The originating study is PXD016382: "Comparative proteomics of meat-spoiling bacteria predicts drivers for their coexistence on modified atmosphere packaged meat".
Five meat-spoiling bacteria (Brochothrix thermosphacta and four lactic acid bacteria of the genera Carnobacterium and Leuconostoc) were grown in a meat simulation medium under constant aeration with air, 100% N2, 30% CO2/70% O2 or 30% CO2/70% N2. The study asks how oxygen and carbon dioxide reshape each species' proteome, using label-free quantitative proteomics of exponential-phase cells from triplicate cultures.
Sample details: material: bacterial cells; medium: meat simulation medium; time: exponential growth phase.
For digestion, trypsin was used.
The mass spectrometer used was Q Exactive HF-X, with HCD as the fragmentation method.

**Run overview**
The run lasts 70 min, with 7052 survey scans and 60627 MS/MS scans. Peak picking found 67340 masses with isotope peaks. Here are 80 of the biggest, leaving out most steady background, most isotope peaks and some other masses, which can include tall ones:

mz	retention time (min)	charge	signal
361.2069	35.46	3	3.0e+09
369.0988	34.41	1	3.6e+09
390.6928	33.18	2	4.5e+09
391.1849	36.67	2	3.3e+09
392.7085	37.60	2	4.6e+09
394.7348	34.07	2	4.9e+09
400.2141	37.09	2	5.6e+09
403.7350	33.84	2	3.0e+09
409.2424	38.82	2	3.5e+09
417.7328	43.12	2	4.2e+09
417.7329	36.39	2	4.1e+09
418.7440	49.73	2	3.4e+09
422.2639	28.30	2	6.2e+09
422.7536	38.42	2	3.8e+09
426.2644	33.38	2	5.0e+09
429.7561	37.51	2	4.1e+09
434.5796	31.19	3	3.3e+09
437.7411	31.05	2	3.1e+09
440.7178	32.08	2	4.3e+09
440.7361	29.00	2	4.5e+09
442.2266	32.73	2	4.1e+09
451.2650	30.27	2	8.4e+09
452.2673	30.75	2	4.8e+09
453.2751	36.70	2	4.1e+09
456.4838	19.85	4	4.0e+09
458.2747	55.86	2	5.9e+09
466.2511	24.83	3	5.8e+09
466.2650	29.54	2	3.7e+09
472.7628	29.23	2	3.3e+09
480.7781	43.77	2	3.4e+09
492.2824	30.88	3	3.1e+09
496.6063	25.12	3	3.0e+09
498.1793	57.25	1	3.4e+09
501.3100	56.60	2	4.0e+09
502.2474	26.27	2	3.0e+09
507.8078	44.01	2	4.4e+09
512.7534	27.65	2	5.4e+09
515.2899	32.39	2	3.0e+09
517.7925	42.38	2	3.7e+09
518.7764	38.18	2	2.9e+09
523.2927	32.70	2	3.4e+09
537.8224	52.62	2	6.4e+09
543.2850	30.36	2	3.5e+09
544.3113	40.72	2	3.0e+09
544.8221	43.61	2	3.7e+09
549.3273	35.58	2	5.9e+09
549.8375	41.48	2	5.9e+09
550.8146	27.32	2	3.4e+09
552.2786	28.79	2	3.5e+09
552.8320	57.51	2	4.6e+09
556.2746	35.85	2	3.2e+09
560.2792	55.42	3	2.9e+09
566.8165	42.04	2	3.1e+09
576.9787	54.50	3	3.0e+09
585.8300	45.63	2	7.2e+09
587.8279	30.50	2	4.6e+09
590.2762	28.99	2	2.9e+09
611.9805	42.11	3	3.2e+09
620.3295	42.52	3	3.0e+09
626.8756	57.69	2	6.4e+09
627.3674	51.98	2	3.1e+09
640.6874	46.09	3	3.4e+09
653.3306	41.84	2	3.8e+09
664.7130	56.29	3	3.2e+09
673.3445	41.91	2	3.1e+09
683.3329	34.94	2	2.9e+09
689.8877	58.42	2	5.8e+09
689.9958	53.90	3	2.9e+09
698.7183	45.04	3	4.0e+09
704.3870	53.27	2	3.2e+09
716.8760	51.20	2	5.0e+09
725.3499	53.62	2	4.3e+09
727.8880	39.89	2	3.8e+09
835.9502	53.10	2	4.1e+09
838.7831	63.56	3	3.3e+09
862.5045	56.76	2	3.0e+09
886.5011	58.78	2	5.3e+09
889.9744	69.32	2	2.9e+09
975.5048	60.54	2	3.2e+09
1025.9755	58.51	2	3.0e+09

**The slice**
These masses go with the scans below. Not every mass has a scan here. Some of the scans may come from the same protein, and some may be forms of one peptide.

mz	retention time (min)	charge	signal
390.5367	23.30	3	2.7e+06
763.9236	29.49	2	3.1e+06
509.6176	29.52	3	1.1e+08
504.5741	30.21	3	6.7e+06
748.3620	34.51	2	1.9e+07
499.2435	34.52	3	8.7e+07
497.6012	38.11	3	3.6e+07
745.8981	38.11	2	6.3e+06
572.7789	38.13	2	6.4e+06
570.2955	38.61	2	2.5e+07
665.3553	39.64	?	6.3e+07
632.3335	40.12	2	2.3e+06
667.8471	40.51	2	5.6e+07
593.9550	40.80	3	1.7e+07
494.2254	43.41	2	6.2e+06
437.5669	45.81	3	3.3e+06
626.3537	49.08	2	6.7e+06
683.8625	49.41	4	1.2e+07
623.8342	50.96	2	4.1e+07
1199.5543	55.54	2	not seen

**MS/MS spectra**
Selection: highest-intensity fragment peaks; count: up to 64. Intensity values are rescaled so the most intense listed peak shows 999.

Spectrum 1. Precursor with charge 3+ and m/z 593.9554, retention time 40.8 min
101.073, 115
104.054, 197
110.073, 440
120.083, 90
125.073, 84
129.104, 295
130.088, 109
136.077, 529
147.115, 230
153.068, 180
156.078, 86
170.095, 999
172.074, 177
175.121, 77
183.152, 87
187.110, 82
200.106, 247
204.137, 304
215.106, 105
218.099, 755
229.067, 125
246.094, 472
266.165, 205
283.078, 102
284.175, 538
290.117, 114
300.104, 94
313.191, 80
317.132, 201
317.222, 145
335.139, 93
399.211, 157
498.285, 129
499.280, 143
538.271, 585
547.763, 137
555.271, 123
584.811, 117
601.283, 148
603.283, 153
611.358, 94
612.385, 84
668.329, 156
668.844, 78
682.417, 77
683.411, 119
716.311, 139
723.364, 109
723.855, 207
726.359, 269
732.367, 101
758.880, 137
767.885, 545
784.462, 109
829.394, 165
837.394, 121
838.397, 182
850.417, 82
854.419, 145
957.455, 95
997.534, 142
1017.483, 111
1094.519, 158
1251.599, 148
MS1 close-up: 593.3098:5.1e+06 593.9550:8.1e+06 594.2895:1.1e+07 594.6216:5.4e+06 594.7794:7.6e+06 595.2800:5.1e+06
Putative peptide: NMAQLQHQLDMADHK - 99%
Source protein: Metallophosphoesterase (KII88_02155, A0AB35FXK3)
Identified fragments: 101.073 -> imm(Q), 104.054 -> imm(M), 110.073 -> imm(H), 129.104 -> y1-H2O, 130.088 -> y1-NH3, 147.115 -> y1, 200.106 -> y3++, 218.099 -> a2, 229.067 -> b2-NH3, 246.094 -> b2, 266.165 -> y2-H2O, 284.175 -> y2, 300.104 -> b3-NH3, 313.191 -> AQL internal, 317.132 -> b3, 547.763 -> y9++, 601.283 -> y5, 603.283 -> y10-NH3++, 716.311 -> y6, 723.364 -> y12-H2O++, 723.855 -> y12-NH3++, 732.367 -> y12++, 758.880 -> y13-H2O++, 767.885 -> y13++, 829.394 -> y7, 957.455 -> y8, 1094.519 -> y9
Probable second peptide in the scan: GNYQDYMIGK (2+, m/z 594.78): 172.074 -> b2, 204.137 -> y2, 317.222 -> y3, 335.139 -> b3, 726.359 -> y6, 854.419 -> y7, 1017.483 -> y8

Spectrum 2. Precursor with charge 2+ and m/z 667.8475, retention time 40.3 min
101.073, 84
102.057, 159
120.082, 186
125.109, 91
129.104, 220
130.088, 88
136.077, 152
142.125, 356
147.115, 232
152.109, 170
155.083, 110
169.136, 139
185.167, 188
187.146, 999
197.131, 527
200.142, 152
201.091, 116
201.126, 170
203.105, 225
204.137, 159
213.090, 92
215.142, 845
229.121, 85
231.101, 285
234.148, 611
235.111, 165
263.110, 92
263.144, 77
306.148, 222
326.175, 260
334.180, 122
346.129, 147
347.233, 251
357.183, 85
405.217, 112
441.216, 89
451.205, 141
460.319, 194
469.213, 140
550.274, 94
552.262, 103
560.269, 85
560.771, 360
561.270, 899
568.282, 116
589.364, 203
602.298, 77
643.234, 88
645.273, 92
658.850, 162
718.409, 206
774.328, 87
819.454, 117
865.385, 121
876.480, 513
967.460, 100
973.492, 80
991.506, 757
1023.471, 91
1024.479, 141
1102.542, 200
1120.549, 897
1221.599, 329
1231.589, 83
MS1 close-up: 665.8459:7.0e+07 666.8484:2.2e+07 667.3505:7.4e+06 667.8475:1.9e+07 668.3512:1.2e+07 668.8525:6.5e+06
Putative peptide: LTEDGTEELISK - 99%
Source protein: Transcriptional regulator Spx (spx, A0AB35G0F7)
Identified fragments: 102.057 -> imm(E), 129.104 -> y1-H2O, 130.088 -> y1-NH3, 147.115 -> y1, 187.146 -> a2, 197.131 -> b2-H2O, 201.126 -> IS internal, 203.105 -> TE-CO internal, 213.090 -> TE-H2O internal, 215.142 -> b2, 231.101 -> TE internal, 234.148 -> y2, 326.175 -> b3-H2O, 346.129 -> TED internal, 347.233 -> y3, 460.319 -> y4, 552.262 -> y10-NH3++, 589.364 -> y5, 602.298 -> y11-H2O++, 718.409 -> y6, 819.454 -> y7, 876.480 -> y8, 973.492 -> y9-H2O, 991.506 -> y9, 1102.542 -> y10-H2O, 1120.549 -> y10, 1221.599 -> y11

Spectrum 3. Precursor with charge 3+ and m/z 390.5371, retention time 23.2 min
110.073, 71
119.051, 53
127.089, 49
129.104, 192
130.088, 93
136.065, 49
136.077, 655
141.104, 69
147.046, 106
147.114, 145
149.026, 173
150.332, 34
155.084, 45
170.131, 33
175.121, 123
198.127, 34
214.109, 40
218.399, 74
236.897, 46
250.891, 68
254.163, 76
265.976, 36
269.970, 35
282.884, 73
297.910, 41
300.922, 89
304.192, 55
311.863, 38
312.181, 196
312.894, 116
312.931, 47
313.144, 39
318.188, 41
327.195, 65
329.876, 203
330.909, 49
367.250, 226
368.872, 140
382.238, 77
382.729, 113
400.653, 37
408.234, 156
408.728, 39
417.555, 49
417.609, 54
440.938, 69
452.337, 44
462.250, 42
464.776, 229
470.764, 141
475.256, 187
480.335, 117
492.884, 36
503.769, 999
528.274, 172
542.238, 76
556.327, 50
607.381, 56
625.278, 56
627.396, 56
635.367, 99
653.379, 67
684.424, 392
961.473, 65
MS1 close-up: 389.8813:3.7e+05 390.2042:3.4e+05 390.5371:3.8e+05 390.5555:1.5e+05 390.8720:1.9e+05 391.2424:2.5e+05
Putative peptide: RPIIM(ox)DDHR selected as M+1 - 80%
Source protein: Transcriptional regulator Spx (spx, A0AB35G0F7), if the peptide is right
Identified fragments: 110.073 -> imm(H), 175.121 -> y1, 214.109 -> y3++, 254.163 -> b2, 312.181 -> y2, 367.250 -> b3, 368.872 -> prec-CH4SO+++, 452.337 -> a4, 480.335 -> b4, 542.238 -> y4, 625.278 -> y5-CH4SO

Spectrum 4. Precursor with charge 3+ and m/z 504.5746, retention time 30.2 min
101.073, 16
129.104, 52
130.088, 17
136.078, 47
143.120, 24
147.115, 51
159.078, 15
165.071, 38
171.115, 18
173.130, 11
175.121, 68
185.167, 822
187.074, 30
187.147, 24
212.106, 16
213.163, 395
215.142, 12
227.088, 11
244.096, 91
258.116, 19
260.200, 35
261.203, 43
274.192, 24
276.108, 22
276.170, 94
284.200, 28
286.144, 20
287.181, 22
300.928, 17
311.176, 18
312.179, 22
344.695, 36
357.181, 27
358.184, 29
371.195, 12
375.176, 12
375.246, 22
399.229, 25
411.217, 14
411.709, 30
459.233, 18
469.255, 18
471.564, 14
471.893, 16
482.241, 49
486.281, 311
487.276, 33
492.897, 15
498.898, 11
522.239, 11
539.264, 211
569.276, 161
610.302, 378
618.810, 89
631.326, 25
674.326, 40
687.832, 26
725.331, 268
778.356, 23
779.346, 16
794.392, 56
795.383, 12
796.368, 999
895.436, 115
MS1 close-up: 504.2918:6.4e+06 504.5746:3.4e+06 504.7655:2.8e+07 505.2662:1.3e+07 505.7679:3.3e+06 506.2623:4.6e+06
Putative peptide: M(ox)QVGYNDDEIRR - 90%
Source protein: Transcriptional regulator Spx (spx, A0AB35G0F7)
Identified fragments: 101.073 -> imm(Q), 136.078 -> imm(Y), 175.121 -> y1, 212.106 -> b2-CH4SO, 276.108 -> b2, 287.181 -> y4++, 311.176 -> b3-CH4SO, 344.695 -> y5++, 375.176 -> b3, 459.233 -> y7++, 498.898 -> prec-NH3+++, 569.276 -> y9++, 610.302 -> y10-NH3++, 618.810 -> y10++, 674.326 -> y11-NH3++

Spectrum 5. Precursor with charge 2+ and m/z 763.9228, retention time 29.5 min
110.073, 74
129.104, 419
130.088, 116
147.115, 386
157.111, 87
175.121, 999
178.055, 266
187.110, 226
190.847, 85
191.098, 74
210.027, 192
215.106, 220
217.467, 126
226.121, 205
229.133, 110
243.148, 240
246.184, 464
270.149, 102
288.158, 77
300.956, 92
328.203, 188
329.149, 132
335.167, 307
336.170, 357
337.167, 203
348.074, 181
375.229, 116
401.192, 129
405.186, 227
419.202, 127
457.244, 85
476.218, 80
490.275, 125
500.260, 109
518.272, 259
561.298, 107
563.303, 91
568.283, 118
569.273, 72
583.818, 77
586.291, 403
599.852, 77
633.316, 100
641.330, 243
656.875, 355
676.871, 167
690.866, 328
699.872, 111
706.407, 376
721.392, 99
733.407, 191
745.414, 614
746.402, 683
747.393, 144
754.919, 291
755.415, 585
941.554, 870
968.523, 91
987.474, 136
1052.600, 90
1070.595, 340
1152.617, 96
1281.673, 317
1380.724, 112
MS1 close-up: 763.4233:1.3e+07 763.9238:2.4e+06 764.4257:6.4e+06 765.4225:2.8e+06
Putative peptide: DVNKEPLRAEEVK - 99%
Source protein: Transcriptional regulator Spx (spx, A0AB35G0F7)
Identified fragments: 129.104 -> y1-H2O, 130.088 -> y1-NH3, 147.115 -> y1, 187.110 -> a2, 215.106 -> b2, 246.184 -> y2, 329.149 -> b3, 375.229 -> y3, 457.244 -> b4, 568.283 -> b5-H2O, 586.291 -> b5, 599.852 -> y10++, 641.330 -> b11++, 656.875 -> y11++, 690.866 -> b12++, 706.407 -> y12++, 754.919 -> prec-H2O++, 755.415 -> prec-NH3++, 941.554 -> y8, 1052.600 -> y9-H2O, 1070.595 -> y9, 1152.617 -> b10, 1281.673 -> b11, 1380.724 -> b12

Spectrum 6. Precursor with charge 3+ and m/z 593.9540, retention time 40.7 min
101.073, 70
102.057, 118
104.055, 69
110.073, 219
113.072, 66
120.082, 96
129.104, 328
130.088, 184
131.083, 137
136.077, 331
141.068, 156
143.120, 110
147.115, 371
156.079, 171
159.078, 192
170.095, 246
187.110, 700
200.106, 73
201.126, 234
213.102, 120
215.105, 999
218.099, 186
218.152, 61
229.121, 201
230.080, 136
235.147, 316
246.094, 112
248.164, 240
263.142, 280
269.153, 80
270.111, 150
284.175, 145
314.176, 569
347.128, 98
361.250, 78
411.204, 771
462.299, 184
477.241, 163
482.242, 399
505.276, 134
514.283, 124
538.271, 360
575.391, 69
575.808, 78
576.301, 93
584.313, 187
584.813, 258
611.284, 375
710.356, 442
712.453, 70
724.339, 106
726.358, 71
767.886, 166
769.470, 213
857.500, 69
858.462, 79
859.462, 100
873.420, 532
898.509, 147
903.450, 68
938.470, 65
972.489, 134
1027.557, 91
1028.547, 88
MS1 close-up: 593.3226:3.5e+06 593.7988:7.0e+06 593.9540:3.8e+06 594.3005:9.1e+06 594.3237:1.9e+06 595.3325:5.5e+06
Same precursor as scan 1 and at about the same time. The peaks in common include that scan's b2, y1, y2, y3++ and y13++.
Putative peptide: NMAQLQHQLDMADHK - 90%
Source protein: Metallophosphoesterase (KII88_02155, A0AB35FXK3)
Identified fragments: 101.073 -> imm(Q), 104.055 -> imm(M), 110.073 -> imm(H), 129.104 -> y1-H2O, 130.088 -> y1-NH3, 147.115 -> y1, 200.106 -> y3++, 218.099 -> a2, 246.094 -> b2, 284.175 -> y2, 767.886 -> y13++

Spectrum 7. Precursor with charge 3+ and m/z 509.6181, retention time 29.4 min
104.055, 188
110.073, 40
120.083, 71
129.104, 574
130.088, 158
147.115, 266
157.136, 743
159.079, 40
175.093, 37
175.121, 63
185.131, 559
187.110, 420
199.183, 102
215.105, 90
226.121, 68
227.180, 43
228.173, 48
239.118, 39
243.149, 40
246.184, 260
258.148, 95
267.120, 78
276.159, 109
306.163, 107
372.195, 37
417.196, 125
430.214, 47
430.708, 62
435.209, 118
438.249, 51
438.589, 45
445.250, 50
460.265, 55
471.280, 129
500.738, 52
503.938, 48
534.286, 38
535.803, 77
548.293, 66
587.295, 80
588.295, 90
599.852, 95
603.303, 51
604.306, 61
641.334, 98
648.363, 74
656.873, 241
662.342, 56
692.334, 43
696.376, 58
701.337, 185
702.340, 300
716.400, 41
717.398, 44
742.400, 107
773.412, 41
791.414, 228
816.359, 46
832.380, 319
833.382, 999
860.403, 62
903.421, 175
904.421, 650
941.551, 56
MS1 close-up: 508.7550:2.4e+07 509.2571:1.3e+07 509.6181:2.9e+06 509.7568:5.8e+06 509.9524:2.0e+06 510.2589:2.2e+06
Same neutral mass as scan 5, in a different charge state and at about the same time. Recurring here: scan 5's b2, b11++, y1, y2, y8, y10++ and y11++.
Putative peptide: DVNKEPLRAEEVK - 99%
Source protein: Transcriptional regulator Spx (spx, A0AB35G0F7)
Identified fragments: 129.104 -> y1-H2O, 130.088 -> y1-NH3, 147.115 -> y1, 187.110 -> a2, 215.105 -> b2, 228.173 -> y2-H2O, 246.184 -> y2, 372.195 -> NKE internal, 438.249 -> y11+++, 471.280 -> y8++, 503.938 -> prec-NH3+++, 535.803 -> y9++, 599.852 -> y10++, 641.334 -> b11++, 648.363 -> y11-NH3++, 656.873 -> y11++, 696.376 -> PLRAEE internal, 941.551 -> y8

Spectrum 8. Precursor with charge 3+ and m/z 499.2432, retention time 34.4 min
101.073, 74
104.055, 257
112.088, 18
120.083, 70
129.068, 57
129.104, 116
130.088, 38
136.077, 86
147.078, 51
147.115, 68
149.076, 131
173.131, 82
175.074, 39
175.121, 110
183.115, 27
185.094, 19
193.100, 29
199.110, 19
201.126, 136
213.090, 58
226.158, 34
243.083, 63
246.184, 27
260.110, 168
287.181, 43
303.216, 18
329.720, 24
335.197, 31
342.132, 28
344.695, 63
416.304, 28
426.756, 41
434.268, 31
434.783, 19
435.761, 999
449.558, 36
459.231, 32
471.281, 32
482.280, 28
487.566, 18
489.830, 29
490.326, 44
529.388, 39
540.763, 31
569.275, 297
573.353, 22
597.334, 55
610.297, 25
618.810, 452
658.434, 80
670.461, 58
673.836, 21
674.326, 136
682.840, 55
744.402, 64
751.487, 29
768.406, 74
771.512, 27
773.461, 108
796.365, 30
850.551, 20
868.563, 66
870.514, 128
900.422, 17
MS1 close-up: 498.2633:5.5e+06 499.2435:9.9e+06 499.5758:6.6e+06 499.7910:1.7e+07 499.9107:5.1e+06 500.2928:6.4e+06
Compared with scan 4, this peptide measures about 15.99 Da lighter. The peaks in common include that scan's y1, y4++, y5++, y7++, y9++ and y10++. Moved by the same mass: that scan's b2 to 260.110.
Putative peptide: MQVGYNDDEIRR - 99%
Source protein: Transcriptional regulator Spx (spx, A0AB35G0F7)
Identified fragments: 101.073 -> imm(Q), 104.055 -> imm(M), 112.088 -> imm(R-NH3), 136.077 -> imm(Y), 175.121 -> y1, 243.083 -> b2-NH3, 260.110 -> b2, 287.181 -> y4++, 344.695 -> y5++, 459.231 -> y7++, 540.763 -> y8++, 569.275 -> y9++, 573.353 -> y4, 610.297 -> y10-NH3++, 618.810 -> y10++, 673.836 -> y11-H2O++, 674.326 -> y11-NH3++, 682.840 -> y11++, 900.422 -> y7-NH3
Probable second peptide in the scan: KPTPITIVK (2+, m/z 498.83): 147.115 -> y1, 226.158 -> b2, 246.184 -> y2, 670.461 -> y6, 771.512 -> y7, 850.551 -> b8, 868.563 -> y8

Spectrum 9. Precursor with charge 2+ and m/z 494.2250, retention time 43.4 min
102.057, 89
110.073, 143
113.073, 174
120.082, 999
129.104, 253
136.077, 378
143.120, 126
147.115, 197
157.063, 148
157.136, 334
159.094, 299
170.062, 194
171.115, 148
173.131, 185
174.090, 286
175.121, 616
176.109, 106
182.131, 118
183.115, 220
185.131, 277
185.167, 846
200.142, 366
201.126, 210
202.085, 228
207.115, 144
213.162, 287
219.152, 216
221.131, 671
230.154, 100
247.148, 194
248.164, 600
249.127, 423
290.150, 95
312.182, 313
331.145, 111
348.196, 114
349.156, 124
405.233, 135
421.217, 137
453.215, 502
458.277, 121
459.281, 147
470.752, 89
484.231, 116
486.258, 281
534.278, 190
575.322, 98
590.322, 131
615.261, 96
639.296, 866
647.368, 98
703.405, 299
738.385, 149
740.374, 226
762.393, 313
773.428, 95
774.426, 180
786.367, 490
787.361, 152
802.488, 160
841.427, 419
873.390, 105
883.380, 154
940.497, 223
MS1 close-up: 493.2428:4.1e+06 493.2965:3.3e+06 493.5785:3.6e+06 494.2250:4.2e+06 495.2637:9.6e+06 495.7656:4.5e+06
Putative peptide: NSFWYDR - 99%
Source protein: Metallophosphoesterase (KII88_02155, A0AB35FXK3)
Identified fragments: 120.082 -> imm(F), 136.077 -> imm(Y), 159.094 -> imm(W), 174.090 -> a2, 175.121 -> y1, 202.085 -> b2, 290.150 -> y2, 331.145 -> b3-H2O, 349.156 -> b3, 453.215 -> y3, 639.296 -> y4, 786.367 -> y5

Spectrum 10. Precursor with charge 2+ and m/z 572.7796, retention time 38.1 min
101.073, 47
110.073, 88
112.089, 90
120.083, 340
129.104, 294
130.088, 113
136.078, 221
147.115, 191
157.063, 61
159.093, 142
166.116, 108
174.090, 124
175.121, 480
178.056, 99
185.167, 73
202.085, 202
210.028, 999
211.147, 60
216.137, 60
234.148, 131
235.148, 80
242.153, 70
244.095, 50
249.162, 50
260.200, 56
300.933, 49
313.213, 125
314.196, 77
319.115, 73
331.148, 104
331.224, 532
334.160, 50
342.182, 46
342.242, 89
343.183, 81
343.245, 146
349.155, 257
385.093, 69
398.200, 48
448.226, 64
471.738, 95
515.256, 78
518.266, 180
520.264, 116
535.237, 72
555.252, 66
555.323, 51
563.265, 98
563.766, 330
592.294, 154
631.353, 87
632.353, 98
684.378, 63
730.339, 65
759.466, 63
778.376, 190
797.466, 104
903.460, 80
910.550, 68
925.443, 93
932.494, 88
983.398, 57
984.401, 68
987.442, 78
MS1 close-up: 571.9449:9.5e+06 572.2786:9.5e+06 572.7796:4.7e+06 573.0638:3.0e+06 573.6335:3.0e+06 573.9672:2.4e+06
Putative peptide: NSFWYDRR selected as M+1 - 99%
Source protein: Metallophosphoesterase (KII88_02155, A0AB35FXK3)
Identified fragments: 112.089 -> imm(R-NH3), 120.083 -> imm(F), 136.078 -> imm(Y), 159.093 -> imm(W), 174.090 -> a2, 175.121 -> y1, 202.085 -> b2, 313.213 -> y2-H2O, 314.196 -> y2-NH3, 331.148 -> b3-H2O, 331.224 -> y2, 334.160 -> FW internal, 349.155 -> b3, 398.200 -> y5++, 471.738 -> y6++, 515.256 -> y7++, 535.237 -> b4, 563.766 -> prec-NH3++, 592.294 -> y4-NH3, 778.376 -> y5-NH3, 925.443 -> y6-NH3

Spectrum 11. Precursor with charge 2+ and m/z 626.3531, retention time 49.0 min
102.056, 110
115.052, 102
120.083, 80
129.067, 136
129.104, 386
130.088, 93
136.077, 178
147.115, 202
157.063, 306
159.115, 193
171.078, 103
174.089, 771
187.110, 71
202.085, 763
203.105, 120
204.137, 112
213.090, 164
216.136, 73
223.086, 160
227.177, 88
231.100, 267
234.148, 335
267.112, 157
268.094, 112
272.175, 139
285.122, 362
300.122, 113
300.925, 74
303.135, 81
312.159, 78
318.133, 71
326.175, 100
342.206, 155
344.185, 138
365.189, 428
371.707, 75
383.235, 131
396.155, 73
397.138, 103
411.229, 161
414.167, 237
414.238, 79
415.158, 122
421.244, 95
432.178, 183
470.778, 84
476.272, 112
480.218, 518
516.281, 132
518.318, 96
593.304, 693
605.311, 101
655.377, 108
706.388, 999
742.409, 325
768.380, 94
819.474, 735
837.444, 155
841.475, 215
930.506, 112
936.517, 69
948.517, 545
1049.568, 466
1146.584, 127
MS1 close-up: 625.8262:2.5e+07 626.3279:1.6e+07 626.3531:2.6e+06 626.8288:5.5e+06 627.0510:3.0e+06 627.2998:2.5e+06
Putative peptide: (pyro)-QTVVVSHFVPR - 90%
Source protein: Metallophosphoesterase (KII88_02155, A0AB35FXK3)
Identified fragments: 120.083 -> imm(F), 213.090 -> b2, 272.175 -> y2, 312.159 -> b3, 371.707 -> y6++, 383.235 -> a4, 411.229 -> b4, 421.244 -> y7++, 470.778 -> y8++, 518.318 -> y4, 655.377 -> y5, 742.409 -> y6, 841.475 -> y7
Probable second peptide in the scan: NSTEIILDMSK (2+, m/z 625.82): 147.115 -> y1, 202.085 -> b2, 234.148 -> y2, 303.135 -> b3, 365.189 -> y3, 432.178 -> b4, 480.218 -> y4, 593.304 -> y5, 706.388 -> y6, 819.474 -> y7, 948.517 -> y8, 1049.568 -> y9

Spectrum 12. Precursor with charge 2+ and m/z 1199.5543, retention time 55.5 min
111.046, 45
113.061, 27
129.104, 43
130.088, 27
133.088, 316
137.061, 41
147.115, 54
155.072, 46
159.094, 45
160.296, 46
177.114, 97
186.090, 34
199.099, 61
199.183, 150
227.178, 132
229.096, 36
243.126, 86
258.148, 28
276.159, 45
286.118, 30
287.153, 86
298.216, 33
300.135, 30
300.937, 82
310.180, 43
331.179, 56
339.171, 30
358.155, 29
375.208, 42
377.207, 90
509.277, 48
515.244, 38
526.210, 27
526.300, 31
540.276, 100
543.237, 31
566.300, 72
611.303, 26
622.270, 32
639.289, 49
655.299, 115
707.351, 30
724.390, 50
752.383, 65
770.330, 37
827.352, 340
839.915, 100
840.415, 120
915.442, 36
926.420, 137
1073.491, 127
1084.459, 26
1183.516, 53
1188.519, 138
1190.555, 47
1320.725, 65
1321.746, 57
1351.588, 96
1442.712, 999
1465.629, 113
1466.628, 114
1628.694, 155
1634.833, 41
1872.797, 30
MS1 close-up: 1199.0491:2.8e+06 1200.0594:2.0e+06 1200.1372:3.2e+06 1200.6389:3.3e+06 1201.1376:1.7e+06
Putative peptide: LIANNGWYNYDFVGDDYTEK selected as M+1 - 98%
Source protein: Metallophosphoesterase (KII88_02155, A0AB35FXK3)
Identified fragments: 129.104 -> y1-H2O, 130.088 -> y1-NH3, 147.115 -> y1, 159.094 -> imm(W), 186.090 -> AN internal, 199.183 -> a2, 227.178 -> b2, 229.096 -> NN internal, 258.148 -> y2-H2O, 276.159 -> y2, 286.118 -> NNG internal, 298.216 -> b3, 300.135 -> ANN internal, 358.155 -> NGW internal, 377.207 -> y3, 509.277 -> b5-NH3, 526.300 -> b5, 540.276 -> y4, 566.300 -> b6-NH3, 655.299 -> y5, 752.383 -> b7-NH3, 770.330 -> y6, 827.352 -> y7, 915.442 -> b8-NH3, 926.420 -> y8, 1073.491 -> y9, 1188.519 -> y10, 1351.588 -> y11, 1465.629 -> y12, 1466.628 -> y12 isotope, 1628.694 -> y13

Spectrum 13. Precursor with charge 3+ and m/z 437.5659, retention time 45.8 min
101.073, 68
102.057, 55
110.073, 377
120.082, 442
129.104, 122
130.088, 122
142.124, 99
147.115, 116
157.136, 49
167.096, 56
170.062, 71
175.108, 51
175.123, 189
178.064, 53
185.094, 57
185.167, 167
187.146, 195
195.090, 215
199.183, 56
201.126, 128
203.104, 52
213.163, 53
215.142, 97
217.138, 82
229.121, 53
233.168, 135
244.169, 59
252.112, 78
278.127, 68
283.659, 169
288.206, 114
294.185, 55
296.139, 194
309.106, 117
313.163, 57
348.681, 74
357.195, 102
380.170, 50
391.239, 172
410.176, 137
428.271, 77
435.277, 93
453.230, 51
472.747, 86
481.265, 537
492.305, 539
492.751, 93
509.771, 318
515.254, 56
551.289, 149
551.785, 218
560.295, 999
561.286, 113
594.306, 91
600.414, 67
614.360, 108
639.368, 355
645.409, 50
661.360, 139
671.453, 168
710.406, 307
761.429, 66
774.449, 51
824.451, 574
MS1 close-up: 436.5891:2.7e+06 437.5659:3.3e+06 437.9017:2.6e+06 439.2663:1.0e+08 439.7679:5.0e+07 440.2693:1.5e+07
Putative peptide: no peptide assigned

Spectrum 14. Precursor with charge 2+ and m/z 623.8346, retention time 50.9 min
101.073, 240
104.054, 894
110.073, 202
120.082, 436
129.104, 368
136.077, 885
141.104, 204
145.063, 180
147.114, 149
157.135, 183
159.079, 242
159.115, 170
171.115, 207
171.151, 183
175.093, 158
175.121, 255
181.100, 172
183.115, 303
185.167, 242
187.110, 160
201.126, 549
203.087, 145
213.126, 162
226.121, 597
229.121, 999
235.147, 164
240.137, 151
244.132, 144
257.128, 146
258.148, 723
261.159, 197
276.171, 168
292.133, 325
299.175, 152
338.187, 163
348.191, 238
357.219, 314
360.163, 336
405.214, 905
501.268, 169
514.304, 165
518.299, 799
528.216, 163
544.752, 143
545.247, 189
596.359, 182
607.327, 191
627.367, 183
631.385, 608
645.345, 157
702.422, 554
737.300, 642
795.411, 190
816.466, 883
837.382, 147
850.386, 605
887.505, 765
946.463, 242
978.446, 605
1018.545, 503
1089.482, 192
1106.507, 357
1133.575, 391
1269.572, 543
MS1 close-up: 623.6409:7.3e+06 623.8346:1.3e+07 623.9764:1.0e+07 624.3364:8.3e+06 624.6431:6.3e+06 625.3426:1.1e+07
Putative peptide: LDMANALLGSNK - 99%
Source protein: Metallophosphoesterase (KII88_02155, A0AB35FXK3)
Identified fragments: 104.054 -> imm(M), 129.104 -> y1-H2O, 145.063 -> GS internal, 147.114 -> y1, 171.115 -> LG internal, 175.093 -> MA-CO internal, 201.126 -> a2, 203.087 -> MA internal, 229.121 -> b2, 240.137 -> LGS-H2O internal, 244.132 -> y2-NH3, 257.128 -> ANA internal, 258.148 -> LGS internal, 261.159 -> y2, 299.175 -> NAL internal, 348.191 -> y3, 360.163 -> b3, 405.214 -> y4, 501.268 -> y5-NH3, 518.299 -> y5, 528.216 -> b5-NH3, 545.247 -> b5, 631.385 -> y6, 702.422 -> y7, 816.466 -> y8, 887.505 -> y9, 1018.545 -> y10, 1133.575 -> y11

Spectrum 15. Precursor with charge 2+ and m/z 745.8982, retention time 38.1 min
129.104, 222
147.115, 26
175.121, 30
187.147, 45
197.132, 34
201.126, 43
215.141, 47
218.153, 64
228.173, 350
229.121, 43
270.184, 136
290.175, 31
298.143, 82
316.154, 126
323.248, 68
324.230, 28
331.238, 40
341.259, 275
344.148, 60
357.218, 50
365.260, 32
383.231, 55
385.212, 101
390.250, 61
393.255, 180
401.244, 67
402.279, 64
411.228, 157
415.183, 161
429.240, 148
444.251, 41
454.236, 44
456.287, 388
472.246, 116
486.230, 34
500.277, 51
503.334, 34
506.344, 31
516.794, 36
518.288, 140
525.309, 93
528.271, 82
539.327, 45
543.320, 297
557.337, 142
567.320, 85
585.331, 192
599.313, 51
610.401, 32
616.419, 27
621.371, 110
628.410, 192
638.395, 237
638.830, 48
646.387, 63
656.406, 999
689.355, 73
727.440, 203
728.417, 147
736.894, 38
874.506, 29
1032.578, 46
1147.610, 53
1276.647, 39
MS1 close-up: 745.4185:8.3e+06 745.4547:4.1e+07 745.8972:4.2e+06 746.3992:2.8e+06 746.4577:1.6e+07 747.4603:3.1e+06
Against scan 2, the neutral mass is about 156.10 Da heavier. The peaks in common include that scan's b2. Shifted by that mass: that scan's y2 to 390.250 (y3 here), y3 to 503.334 (y4 here), y4 to 616.419 (y5 here), y6 to 874.506 (y7 here), y8 to 1032.578 (y9 here).
Putative peptide: LTEDGTEELISKR - 99%
Source protein: Transcriptional regulator Spx (spx, A0AB35G0F7)
Identified fragments: 175.121 -> y1, 187.147 -> a2, 197.132 -> b2-H2O, 215.141 -> b2, 390.250 -> y3, 429.240 -> y7-NH3++, 503.334 -> y4, 516.794 -> y9++, 616.419 -> y5, 638.830 -> y11++, 689.355 -> y12++, 736.894 -> prec-H2O++, 874.506 -> y7, 1032.578 -> y9, 1147.610 -> y10, 1276.647 -> y11

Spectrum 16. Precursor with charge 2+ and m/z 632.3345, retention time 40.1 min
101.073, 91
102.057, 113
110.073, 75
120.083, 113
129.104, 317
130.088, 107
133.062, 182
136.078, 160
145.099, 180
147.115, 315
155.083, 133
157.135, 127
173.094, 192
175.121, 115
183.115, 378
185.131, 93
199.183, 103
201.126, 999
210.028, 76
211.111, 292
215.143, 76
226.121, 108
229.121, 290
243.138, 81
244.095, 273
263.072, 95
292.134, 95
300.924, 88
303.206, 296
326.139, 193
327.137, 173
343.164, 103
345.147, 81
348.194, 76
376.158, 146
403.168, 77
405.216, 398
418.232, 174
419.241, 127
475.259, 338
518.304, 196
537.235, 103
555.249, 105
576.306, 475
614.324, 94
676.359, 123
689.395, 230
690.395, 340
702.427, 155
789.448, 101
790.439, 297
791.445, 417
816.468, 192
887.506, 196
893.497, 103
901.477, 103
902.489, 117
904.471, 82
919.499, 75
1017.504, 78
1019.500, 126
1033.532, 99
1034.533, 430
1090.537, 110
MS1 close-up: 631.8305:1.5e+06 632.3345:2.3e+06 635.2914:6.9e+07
Putative peptide: LDM(ox)ANALLGSNK selected as M+1 - 99%
Source protein: Metallophosphoesterase (KII88_02155, A0AB35FXK3)
Identified fragments: 129.104 -> y1-H2O, 130.088 -> y1-NH3, 147.115 -> y1, 201.126 -> a2, 211.111 -> b2-H2O, 229.121 -> b2, 348.194 -> y3, 376.158 -> b3, 405.216 -> y4, 518.304 -> y5, 702.427 -> y7, 816.468 -> y8, 887.506 -> y9, 1017.504 -> y10-NH3, 1034.533 -> y10

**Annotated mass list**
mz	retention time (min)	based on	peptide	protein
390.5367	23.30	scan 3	RPIIM(ox)DDHR selected as M+1 (uncertain)	spx, if the peptide is right
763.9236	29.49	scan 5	DVNKEPLRAEEVK	spx
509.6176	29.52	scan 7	DVNKEPLRAEEVK	spx
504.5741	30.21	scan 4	M(ox)QVGYNDDEIRR	spx
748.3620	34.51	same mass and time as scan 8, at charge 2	MQVGYNDDEIRR	spx
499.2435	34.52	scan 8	MQVGYNDDEIRR	spx
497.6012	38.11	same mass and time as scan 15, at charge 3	LTEDGTEELISKR	spx
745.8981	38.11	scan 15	LTEDGTEELISKR	spx
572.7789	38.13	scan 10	NSFWYDRR selected as M+1	Metallophosphoesterase (A0AB35FXK3)
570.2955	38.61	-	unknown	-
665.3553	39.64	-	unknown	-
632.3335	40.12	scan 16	LDM(ox)ANALLGSNK selected as M+1	Metallophosphoesterase (A0AB35FXK3)
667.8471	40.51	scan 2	LTEDGTEELISK	spx
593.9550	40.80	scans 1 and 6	NMAQLQHQLDMADHK	Metallophosphoesterase (A0AB35FXK3)
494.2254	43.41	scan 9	NSFWYDR	Metallophosphoesterase (A0AB35FXK3)
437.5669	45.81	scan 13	unknown	-
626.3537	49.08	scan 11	(pyro)-QTVVVSHFVPR	Metallophosphoesterase (A0AB35FXK3)
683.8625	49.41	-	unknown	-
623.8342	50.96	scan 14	LDMANALLGSNK	Metallophosphoesterase (A0AB35FXK3)
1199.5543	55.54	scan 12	LIANNGWYNYDFVGDDYTEK selected as M+1	Metallophosphoesterase (A0AB35FXK3)

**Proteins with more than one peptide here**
- Scans 1, 6, 9, 10, 11, 12, 14 and 16: 6 peptides of Metallophosphoesterase (KII88_02155, A0AB35FXK3). These scans cover residues 107-126, 133-140, 154-179 and 193-204 of its 269 residues.
- Scans 2, 4, 5, 7, 8 and 15: 4 peptides of Transcriptional regulator Spx (spx, A0AB35G0F7). These scans cover residues 31-43, 48-60 and 101-112 of its 144 residues. Scan 3 may belong here too.